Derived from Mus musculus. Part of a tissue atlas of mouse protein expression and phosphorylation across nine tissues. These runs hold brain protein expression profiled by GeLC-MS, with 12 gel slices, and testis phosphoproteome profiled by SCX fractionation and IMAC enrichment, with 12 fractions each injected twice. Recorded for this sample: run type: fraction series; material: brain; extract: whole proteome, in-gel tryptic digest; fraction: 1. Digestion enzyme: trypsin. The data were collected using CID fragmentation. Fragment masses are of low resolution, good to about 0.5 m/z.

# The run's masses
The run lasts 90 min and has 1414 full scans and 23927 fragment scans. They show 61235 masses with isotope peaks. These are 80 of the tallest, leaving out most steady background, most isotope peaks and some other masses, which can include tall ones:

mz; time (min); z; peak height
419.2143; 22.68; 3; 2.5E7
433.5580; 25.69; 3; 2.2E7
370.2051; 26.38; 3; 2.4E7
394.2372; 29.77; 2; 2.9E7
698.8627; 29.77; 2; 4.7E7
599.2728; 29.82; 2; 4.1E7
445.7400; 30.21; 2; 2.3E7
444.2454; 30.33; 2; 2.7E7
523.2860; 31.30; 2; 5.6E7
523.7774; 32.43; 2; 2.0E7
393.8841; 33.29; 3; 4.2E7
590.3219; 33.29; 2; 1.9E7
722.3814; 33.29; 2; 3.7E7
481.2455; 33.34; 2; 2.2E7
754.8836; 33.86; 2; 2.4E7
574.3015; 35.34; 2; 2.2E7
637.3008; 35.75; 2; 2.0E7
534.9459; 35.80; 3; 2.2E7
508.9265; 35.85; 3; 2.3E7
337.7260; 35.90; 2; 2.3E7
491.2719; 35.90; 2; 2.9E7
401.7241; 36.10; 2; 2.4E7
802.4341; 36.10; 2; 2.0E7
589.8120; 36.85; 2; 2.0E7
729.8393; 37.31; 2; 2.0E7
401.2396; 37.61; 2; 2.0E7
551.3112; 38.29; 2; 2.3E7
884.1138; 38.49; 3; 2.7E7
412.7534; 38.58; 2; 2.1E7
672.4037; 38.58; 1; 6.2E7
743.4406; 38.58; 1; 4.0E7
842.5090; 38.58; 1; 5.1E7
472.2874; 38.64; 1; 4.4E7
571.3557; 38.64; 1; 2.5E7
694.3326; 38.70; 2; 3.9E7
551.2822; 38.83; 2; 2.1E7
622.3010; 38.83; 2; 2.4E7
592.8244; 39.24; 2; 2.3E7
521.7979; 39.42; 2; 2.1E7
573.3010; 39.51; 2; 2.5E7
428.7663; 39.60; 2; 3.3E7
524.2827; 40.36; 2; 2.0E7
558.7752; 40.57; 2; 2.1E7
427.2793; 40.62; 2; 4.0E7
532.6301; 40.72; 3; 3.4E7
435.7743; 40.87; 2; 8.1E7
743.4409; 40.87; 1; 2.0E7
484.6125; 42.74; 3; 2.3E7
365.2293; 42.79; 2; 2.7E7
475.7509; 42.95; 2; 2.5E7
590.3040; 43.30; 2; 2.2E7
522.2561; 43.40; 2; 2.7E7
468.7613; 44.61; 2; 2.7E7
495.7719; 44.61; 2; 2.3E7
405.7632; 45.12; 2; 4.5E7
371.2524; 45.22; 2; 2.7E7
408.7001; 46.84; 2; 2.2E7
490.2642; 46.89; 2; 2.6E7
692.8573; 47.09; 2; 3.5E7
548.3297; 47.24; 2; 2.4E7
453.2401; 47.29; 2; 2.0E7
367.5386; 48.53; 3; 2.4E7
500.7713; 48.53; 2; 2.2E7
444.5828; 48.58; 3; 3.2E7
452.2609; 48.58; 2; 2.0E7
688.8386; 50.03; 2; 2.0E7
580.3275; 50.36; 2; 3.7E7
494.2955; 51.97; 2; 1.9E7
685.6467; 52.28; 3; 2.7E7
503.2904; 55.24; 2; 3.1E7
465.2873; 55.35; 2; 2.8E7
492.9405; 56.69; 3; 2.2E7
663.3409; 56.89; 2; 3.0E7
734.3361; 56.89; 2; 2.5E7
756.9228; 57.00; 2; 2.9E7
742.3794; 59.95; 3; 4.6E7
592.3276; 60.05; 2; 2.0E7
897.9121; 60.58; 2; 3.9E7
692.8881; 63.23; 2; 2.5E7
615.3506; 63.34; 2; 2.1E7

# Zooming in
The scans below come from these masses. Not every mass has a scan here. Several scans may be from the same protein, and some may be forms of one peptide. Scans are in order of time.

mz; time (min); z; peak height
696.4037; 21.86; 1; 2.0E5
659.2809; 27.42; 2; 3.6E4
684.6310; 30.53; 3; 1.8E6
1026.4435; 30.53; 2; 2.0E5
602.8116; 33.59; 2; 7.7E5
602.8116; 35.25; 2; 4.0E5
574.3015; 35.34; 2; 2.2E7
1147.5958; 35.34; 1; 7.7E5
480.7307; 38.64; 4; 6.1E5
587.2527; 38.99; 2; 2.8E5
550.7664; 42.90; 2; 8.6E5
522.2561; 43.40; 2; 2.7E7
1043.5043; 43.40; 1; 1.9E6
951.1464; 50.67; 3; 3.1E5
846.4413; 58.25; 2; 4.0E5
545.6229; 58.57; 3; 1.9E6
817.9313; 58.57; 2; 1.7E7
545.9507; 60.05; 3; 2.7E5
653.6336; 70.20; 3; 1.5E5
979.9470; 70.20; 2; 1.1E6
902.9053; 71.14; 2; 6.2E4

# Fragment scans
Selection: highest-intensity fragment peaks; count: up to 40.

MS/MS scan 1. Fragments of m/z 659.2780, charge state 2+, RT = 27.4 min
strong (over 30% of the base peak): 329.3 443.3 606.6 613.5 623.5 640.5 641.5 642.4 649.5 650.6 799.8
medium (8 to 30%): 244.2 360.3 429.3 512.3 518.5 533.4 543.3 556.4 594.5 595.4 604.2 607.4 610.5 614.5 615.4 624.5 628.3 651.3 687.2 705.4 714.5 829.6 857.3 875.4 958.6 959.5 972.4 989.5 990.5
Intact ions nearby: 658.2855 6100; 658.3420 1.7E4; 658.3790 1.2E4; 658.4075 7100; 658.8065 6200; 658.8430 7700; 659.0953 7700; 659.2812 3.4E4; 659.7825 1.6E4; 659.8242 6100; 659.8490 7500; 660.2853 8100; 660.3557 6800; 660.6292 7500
Potential peptides: {"DN(deam)EEDTGLNPGR": "95%"}
Ion assignments:
650.6,p-H2O++
329.3,y3+
613.5,y6+
443.3,y4+
958.6,y9+
714.5,y7+
989.5,b9+
604.2,b5+
829.6,y8+
972.4,b9-NH3+
875.4,b8+
857.3,b8-H2O+
959.5,y9+ isotope
990.5,b9+ isotope
705.4,b6+
556.4,y5+
360.3,b3+

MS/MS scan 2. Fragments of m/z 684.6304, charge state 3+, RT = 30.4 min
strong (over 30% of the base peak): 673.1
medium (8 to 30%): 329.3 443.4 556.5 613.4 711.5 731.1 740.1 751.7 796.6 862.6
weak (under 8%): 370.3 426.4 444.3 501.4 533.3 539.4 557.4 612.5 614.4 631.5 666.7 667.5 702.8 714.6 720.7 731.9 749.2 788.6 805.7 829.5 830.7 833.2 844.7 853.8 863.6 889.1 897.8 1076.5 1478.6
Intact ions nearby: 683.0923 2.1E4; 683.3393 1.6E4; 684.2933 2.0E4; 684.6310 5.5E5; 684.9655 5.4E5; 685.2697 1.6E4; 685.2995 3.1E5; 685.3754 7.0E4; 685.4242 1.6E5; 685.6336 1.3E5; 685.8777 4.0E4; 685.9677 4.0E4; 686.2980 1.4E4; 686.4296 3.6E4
Compared with scan 1, the neutral mass is about 734.33 Da heavier. Shared peaks include that scan's y3+, y4+, y5+, y6+, y7+ and y8+.
Potential peptides: {"EEEYGKDNEEDTGLNPGR": "99%"}
Ion assignments:
443.4,y4+
613.4,y6+
711.5,b12-H2O++
796.6,b14-H2O++
556.5,y5+
329.3,y3+
740.1,b13-H2O++
862.6,b15++
751.7,y14++
833.2,y15++
897.8,y16++
720.7,b12++
805.7,b14++
714.6,y7+
614.4,y6+ isotope
370.3,b3-H2O+
829.5,y8+
444.3,y4+ isotope
501.4,y14+++
533.3,b4-H2O+
557.4,y5+ isotope
612.5,b10++
749.2,b13++
1076.5,b9-H2O+
1478.6,b13-H2O+
830.7,y8+ isotope

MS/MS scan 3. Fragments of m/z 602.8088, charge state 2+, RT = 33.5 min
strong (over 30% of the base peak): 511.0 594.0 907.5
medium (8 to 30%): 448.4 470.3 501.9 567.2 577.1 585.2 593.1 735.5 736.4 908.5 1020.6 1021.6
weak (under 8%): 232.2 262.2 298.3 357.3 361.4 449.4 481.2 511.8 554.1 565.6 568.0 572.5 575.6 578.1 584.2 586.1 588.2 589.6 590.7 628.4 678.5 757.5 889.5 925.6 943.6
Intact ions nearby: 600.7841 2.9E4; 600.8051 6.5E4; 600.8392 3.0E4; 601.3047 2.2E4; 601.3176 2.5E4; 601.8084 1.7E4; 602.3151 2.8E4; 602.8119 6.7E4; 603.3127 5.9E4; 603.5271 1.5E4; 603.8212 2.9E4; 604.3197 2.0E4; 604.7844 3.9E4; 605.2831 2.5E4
Potential peptides: {"AIID(cam)GTESVSR": "90%"}
Ion assignments:
511.0,y9++
594.0,p-H2O++
907.5,y8+
735.5,y7+
1020.6,y9+
908.5,y8+ isotope
501.9,y9-H2O++
470.3,b4+
567.2,y10++
1021.6,y9+ isotope
736.4,y7+ isotope
448.4,y4+
262.2,y2+
298.3,b3+
678.5,y6+
757.5,b7+
889.5,y8-H2O+
628.4,b6+
925.6,b9-H2O+
361.4,y3+
449.4,y4+ isotope
943.6,b9+

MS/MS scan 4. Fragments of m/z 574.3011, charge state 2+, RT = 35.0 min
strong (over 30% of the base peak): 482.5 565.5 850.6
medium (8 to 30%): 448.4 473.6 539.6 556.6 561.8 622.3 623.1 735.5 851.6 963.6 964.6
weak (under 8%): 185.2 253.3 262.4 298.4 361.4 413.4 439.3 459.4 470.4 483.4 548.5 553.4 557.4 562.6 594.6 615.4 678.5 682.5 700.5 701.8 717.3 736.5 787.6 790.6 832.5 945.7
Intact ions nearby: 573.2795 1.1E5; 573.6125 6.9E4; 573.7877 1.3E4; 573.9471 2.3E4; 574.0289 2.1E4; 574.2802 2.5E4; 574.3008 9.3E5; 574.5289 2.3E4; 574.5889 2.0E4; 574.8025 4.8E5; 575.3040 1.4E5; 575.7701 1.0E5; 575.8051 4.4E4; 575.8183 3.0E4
Compared with scan 3, the neutral mass is about 57.02 Da lighter. Recurring here: scan 3's b3+, y2+, y3+, y4+, y6+ and y7+. Moved by the same mass, divided by the ion's charge: that scan's b4+ to 413.4, b7+ to 700.5, y8+ to 850.6, y9+ to 963.6, y9++ to 482.5.
Potential peptides: {"AIIDGTESVSR": "99%"}
Ion assignments:
482.5,y9++
565.5,p-H2O++
850.6,y8+
963.6,y9+
735.5,y7+
473.6,y9-H2O++
964.6,y9+ isotope
851.6,y8+ isotope
448.4,y4+
678.5,y6+
185.2,b2+
413.4,b4+
298.4,b3+
700.5,b7+
262.4,y2+
736.5,y7+ isotope
470.4,b5+
832.5,y8-H2O+
682.5,b7-H2O+
787.6,b8+
361.4,y3+
553.4,b6-H2O+

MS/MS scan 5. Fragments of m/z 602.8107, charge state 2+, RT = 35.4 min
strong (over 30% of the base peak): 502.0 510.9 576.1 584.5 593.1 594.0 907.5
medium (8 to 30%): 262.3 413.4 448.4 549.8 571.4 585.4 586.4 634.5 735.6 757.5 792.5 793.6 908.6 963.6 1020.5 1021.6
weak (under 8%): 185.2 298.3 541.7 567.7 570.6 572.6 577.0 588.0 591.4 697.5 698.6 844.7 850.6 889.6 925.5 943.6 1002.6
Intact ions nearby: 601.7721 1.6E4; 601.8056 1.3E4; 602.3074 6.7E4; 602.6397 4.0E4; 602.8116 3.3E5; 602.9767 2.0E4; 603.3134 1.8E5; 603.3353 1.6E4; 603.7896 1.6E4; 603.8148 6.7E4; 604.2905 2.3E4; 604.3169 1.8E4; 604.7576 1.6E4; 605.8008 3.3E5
Same precursor as scan 3, but 2 min later. A modification may sit on another residue here, which would move the fragments between the two sites. The peaks in common include scan 3's b3+, b7+, b9+, y2+, y4+, y8+, y9+ and y9++.
Potential peptides: {"AIIDGTE(cam)SVSR": "90%"}
Ion assignments:
594.0,p-H2O++
510.9,y9++
907.5,y8+
502.0,y9-H2O++
792.5,y7+
1020.5,y9+
448.4,y4+
908.6,y8+ isotope
634.5,y5+
1021.6,y9+ isotope
413.4,b4+
262.3,y2+
735.6,y6+
571.4,b6+
757.5,b7+
793.6,y7+ isotope
925.5,b9-H2O+
889.6,y8-H2O+
298.3,b3+
185.2,b2+
943.6,b9+
844.7,b8+

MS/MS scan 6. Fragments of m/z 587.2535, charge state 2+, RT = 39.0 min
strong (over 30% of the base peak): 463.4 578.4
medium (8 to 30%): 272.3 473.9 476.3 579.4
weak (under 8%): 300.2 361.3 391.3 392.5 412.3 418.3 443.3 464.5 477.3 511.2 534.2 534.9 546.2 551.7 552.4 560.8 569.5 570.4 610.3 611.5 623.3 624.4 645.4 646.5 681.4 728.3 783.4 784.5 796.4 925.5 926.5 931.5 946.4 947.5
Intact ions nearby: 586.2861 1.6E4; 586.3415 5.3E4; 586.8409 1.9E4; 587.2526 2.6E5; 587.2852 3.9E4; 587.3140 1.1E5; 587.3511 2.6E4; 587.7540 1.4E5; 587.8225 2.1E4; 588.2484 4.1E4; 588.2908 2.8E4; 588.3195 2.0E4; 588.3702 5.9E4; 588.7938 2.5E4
Potential peptides: {"QVYC(cam)FDADR": "99%"}
Ion assignments:
578.4,p-H2O++
473.9,y7++
272.3,y2-H2O+
476.3,y4+
623.3,y5+
946.4,y7+
783.4,y6+
534.2,b4-NH3+
624.4,y5+ isotope
947.5,y7+ isotope
784.5,y6+ isotope
391.3,b3+
477.3,y4+ isotope
796.4,b6-NH3+

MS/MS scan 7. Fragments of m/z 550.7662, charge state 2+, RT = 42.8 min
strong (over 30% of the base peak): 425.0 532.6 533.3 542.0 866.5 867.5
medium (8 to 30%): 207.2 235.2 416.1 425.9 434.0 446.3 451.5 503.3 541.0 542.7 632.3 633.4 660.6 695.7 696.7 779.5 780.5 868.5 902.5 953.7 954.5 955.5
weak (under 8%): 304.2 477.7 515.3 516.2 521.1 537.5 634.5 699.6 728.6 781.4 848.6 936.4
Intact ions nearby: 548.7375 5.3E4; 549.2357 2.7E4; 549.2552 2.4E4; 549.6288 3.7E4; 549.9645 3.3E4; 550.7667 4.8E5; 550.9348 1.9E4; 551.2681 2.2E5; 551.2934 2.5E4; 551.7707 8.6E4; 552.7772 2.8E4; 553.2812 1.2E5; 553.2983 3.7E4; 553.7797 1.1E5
Potential peptides: {"FSSFE(cam)EAVK": "35%", "FSSFEE(cam)AVK": "35%"}
The site of the modification is ambiguous.
Ion assignments under the best match:
425.0,y7-H2O++
542.0,p-H2O++
866.5,y7+
632.3,y5+
779.5,y6+
954.5,b8+
434.0,y7++
953.7,y8+
207.2,a2+
235.2,b2+
955.5,b8+ isotope
780.5,y6+ isotope
446.3,y4+
304.2,b3-H2O+
848.6,y7-H2O+

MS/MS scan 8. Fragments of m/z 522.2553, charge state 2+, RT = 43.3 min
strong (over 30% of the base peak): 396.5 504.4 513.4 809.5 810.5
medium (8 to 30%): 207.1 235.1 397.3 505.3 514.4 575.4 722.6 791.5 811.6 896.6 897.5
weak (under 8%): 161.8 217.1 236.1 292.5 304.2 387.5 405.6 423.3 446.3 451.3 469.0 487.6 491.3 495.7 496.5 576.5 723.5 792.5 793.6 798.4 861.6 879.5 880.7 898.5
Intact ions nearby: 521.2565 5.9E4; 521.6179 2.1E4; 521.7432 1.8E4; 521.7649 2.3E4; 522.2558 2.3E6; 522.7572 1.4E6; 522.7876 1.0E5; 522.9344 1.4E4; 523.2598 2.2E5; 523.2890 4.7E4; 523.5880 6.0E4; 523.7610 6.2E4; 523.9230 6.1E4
Potential peptides: {"FSSFEEAVK": "99%"}
Ion assignments:
396.5,y7-H2O++
809.5,y7+
513.4,p-H2O++
810.5,y7+ isotope
235.1,b2+
722.6,y6+
897.5,b8+
207.1,a2+
575.4,y5+
791.5,y7-H2O+
896.6,y8+
217.1,b2-H2O+
304.2,b3-H2O+
446.3,y4+
576.5,y5+ isotope
723.5,y6+ isotope
898.5,b8+ isotope
798.4,b7+
451.3,b4-H2O+

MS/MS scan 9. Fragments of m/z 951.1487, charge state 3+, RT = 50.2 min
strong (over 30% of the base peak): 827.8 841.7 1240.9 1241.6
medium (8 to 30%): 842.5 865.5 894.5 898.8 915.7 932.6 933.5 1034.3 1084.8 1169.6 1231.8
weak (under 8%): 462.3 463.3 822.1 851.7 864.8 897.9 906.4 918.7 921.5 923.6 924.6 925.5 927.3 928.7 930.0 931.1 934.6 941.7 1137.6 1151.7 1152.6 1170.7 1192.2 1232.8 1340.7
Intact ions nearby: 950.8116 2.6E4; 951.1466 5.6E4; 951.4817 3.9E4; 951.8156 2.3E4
Potential peptides: {"GISLPSQTGTNLPPHNVEGTSASLNSGSK picked at isotope +1": "90%"}
Ion assignments:
1240.9,y25++
841.7,y17++
827.8,y25+++
894.5,y27+++
1084.8,y22++
1231.8,y25-H2O++
865.5,y26+++
1169.6,b12+
1034.3,y21++
1170.7,b12+ isotope
1151.7,b12-H2O+
924.6,b10-H2O+
897.9,y18++
941.7,b19-H2O++
1340.7,y27++
1137.6,y12+
1192.2,y24++

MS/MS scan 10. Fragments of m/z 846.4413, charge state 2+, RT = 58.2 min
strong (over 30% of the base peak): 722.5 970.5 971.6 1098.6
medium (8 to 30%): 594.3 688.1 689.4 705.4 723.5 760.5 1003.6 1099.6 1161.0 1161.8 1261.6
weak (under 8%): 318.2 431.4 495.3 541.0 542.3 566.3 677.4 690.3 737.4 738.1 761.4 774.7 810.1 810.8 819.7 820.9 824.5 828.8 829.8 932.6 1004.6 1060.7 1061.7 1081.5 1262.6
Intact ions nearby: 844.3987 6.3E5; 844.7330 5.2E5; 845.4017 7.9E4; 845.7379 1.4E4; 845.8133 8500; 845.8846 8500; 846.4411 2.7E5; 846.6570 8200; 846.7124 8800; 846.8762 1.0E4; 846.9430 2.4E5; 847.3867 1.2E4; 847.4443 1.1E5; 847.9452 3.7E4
Potential peptides: {"FAVLYQPLAGND(cam)QAK": "65%"}
Ion assignments:
970.5,y9+
971.6,y9+ isotope
722.5,b6+
1098.6,y10+
689.4,y6+
1261.6,y11+
688.1,y12++
594.3,b5+
1003.6,b9+
1099.6,y10+ isotope
760.5,y7+
723.5,b6+ isotope
705.4,b6-NH3+
1081.5,y10-NH3+
566.3,a5+
1262.6,y11+ isotope
1004.6,b9+ isotope
737.4,y13++
932.6,b8+
431.4,b4+
1060.7,b10+
318.2,b3+
690.3,y6+ isotope

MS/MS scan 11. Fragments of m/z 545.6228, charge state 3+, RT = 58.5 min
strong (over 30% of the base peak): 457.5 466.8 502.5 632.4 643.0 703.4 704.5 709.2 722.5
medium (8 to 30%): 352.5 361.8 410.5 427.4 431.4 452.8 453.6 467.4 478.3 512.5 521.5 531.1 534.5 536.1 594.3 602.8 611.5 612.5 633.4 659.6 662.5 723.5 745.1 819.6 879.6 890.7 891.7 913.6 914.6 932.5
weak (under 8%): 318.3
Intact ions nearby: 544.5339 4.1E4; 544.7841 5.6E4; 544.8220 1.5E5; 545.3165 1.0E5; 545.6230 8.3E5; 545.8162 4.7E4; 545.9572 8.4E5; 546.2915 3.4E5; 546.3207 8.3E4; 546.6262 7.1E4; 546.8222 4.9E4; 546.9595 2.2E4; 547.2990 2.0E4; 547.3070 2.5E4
Potential peptides: {"FAVLYQPLAGNDQAK": "99%"}
Ion assignments:
457.5,y9++
703.4,y7+
632.4,y6+
502.5,b9++
722.5,b6+
466.8,b8++
709.2,y13++
704.5,y7+ isotope
410.5,b7++
633.4,y6+ isotope
659.6,y12++
819.6,b7+
723.5,b6+ isotope
913.6,y9+
932.5,b8+
431.4,b4+
521.5,y10++
914.6,y9+ isotope
602.8,y11++
352.5,y7++
512.5,y10-H2O++
531.1,b10++
318.3,b3+

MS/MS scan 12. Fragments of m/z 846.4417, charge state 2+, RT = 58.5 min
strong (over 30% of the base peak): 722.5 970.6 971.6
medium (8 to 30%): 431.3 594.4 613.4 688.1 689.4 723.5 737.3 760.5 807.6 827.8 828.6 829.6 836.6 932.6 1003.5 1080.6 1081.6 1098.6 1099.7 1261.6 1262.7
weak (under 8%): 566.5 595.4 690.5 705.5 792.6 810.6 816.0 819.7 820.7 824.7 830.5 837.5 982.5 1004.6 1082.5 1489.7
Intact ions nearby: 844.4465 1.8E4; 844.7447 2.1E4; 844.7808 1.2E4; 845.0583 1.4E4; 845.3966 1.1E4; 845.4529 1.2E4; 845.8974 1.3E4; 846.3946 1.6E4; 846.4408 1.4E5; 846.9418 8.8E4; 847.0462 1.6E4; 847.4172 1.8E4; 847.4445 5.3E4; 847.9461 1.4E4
Compared with scan 11, the neutral mass is about 57.02 Da heavier. Shared peaks include that scan's b4+, b6+, b7+ and b8+. Moved by the same mass, divided by the ion's charge: that scan's y6+ to 689.4, y7+ to 760.5, y9+ to 970.6, y12++ to 688.1.
Potential peptides: {"FAVLYQPLAGND(cam)QAK": "65%"}
Ion assignments:
970.6,y9+
971.6,y9+ isotope
722.5,b6+
689.4,y6+
1098.6,y10+
1261.6,y11+
1080.6,y10-H2O+
1003.5,b9+
1099.7,y10+ isotope
688.1,y12++
1262.7,y11+ isotope
594.4,b5+
760.5,y7+
723.5,b6+ isotope
932.6,b8+
431.3,b4+
1004.6,b9+ isotope
819.7,b7+
690.5,y6+ isotope
705.5,b6-NH3+
595.4,b5+ isotope
566.5,a5+

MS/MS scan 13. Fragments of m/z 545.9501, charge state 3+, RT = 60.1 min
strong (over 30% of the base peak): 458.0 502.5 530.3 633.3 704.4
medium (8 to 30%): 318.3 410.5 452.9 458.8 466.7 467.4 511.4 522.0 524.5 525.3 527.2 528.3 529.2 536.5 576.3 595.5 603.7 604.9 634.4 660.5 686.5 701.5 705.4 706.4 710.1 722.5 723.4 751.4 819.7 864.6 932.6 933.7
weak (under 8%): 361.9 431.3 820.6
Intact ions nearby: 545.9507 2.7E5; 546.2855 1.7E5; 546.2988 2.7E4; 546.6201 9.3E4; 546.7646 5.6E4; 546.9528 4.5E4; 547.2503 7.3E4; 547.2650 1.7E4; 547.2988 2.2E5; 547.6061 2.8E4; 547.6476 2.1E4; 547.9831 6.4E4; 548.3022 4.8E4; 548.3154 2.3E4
Against scan 11, this peptide measures about 0.98 Da heavier. Recurring here: that scan's b3+, b4+, b6+, b7+, b7++, b8+, b8++ and b9++.
Potential peptides: {"FAVLYQPLAGN(deam)DQAK": "65%", "FAVLYQPLAGNDQ(deam)AK": "30%"}
The site of the modification is ambiguous.
Ion assignments under the best match:
502.5,b9++
458.0,y9++
633.3,y6+
704.4,y7+
722.5,b6+
634.4,y6+ isotope
603.7,y11++
522.0,y10++ or b10-H2O++
466.7,b8++
723.4,b6+ isotope
410.5,b7++
819.7,b7+
932.6,b8+
576.3,y5+
318.3,b3+
361.9,b6++
431.3,b4+

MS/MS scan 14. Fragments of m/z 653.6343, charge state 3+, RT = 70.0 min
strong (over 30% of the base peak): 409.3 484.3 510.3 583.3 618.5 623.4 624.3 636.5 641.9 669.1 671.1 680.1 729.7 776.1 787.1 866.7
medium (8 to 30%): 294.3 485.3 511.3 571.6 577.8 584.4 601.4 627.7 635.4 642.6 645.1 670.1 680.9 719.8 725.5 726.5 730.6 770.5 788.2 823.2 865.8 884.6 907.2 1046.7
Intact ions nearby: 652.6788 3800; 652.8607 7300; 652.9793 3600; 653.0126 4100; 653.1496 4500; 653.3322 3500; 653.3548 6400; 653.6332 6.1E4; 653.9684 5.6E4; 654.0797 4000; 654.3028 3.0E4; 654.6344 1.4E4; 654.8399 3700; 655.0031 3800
Potential peptides: {"EVSADVSEEENFLTDFK": "99%"}
Ion assignments:
680.1,y11++
510.3,y4+
729.7,y12++
636.5,y10++
776.1,b14++
787.1,y13++
623.4,y5+
409.3,y3+
669.1,b12++
484.3,b5-H2O+
725.5,b13++
884.6,y7+
511.3,y4+ isotope
865.8,y15++
770.5,y6+
601.4,b6+
907.2,b16++
294.3,y2+

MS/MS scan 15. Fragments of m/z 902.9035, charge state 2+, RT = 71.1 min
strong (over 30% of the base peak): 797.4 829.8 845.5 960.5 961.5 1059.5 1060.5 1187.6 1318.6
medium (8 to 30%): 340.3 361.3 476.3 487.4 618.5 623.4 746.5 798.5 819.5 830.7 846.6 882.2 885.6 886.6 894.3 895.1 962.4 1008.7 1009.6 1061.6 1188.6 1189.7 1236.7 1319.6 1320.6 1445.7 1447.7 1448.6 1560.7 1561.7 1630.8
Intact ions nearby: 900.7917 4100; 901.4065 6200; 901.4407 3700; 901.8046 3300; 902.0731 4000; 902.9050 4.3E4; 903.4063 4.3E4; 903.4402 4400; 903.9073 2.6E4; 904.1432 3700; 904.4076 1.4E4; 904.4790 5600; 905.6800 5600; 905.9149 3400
Potential peptides: {"FPLEMQVYC(pam)FDADR": "90%"}
Ion assignments:
960.5,y7+
961.5,y7+ isotope
1059.5,y8+
797.4,y6+
1318.6,y10+
1187.6,y9+
829.8,y13++
845.5,b7+
1060.5,y8+ isotope
894.3,p-H2O++
1188.6,y9+ isotope
1319.6,y10+ isotope
1447.7,y11+
798.5,y6+ isotope
746.5,b6+
487.4,b4+
623.4,y5+
846.6,b7+ isotope
1008.7,b8+
361.3,y3+
340.3,b3-H2O+
1448.6,y11+ isotope
476.3,y4+
1560.7,y12+
1630.8,b13+
618.5,b5+
1561.7,y12+ isotope

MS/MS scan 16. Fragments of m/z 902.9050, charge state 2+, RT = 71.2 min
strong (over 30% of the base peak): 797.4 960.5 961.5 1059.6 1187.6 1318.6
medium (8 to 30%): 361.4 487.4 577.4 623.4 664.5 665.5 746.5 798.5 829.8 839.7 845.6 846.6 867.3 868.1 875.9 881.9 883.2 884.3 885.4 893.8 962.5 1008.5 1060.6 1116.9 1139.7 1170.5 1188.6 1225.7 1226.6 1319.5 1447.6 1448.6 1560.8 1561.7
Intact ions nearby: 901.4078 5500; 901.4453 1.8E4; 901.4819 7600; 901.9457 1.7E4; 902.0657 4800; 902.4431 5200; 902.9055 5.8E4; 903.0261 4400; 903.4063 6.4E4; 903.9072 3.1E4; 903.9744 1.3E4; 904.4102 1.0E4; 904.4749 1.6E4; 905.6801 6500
Same precursor as scan 15 and at about the same time. Recurring here: scan 15's y6+, y7+, y8+, y9+, y10+, y11+, y12+ and y13++.
Potential peptides: {"FPLEMQVYC(pam)FDADR": "90%"}
Ion assignments:
960.5,y7+
1059.6,y8+
797.4,y6+
961.5,y7+ isotope
1318.6,y10+
1187.6,y9+
829.8,y13++
1188.6,y9+ isotope
1319.5,y10+ isotope
1060.6,y8+ isotope
845.6,b7+
1008.5,b8+
623.4,y5+
487.4,b4+
1447.6,y11+
746.5,b6+
1448.6,y11+ isotope
798.5,y6+ isotope
1560.8,y12+
1561.7,y12+ isotope
1170.5,y9-NH3+
846.6,b7+ isotope
361.4,y3+

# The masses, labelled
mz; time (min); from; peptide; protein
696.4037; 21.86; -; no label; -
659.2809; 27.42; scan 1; DN(deam)EEDTGLNPGR; Ptprz1
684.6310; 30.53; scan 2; EEEYGKDNEEDTGLNPGR; Ptprz1
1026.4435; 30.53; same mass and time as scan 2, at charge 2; EEEYGKDNEEDTGLNPGR; Ptprz1
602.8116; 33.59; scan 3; AIID(cam)GTESVSR; Ptprz1
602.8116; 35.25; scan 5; AIIDGTE(cam)SVSR; Ptprz1
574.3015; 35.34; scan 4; AIIDGTESVSR; Ptprz1
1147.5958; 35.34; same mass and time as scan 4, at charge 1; AIIDGTESVSR; Ptprz1
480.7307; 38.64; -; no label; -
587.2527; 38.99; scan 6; QVYC(cam)FDADR; Ptprz1
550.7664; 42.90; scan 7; FSSFE(cam)EAVK (only a guess); Ptprz1, if the peptide is right
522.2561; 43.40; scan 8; FSSFEEAVK; Ptprz1
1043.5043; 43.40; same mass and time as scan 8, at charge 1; FSSFEEAVK; Ptprz1
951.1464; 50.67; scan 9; GISLPSQTGTNLPPHNVEGTSASLNSGSK picked at isotope +1; Ptprz1
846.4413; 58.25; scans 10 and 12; FAVLYQPLAGND(cam)QAK (uncertain); Ptprz1, if the peptide is right
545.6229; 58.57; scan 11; FAVLYQPLAGNDQAK; Ptprz1
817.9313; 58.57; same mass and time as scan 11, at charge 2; FAVLYQPLAGNDQAK; Ptprz1
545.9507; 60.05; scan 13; FAVLYQPLAGN(deam)DQAK (site uncertain); Ptprz1
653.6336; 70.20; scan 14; EVSADVSEEENFLTDFK; Ptprz1
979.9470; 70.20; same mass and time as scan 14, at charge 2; EVSADVSEEENFLTDFK; Ptprz1
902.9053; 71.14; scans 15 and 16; FPLEMQVYC(pam)FDADR; Ptprz1

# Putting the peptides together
- Scans 1, 2, 3, 4, 5, 6, 8, 9, 11, 13, 14, 15 and 16: 9 peptides of Receptor-type tyrosine-protein phosphatase zeta (Ptprz1, B9EKR1). These scans cover residues 149-171, 195-205, 346-360, 430-447, 515-543 and 570-586 of its 2312 residues. Scans 7, 10 and 12 may belong here too.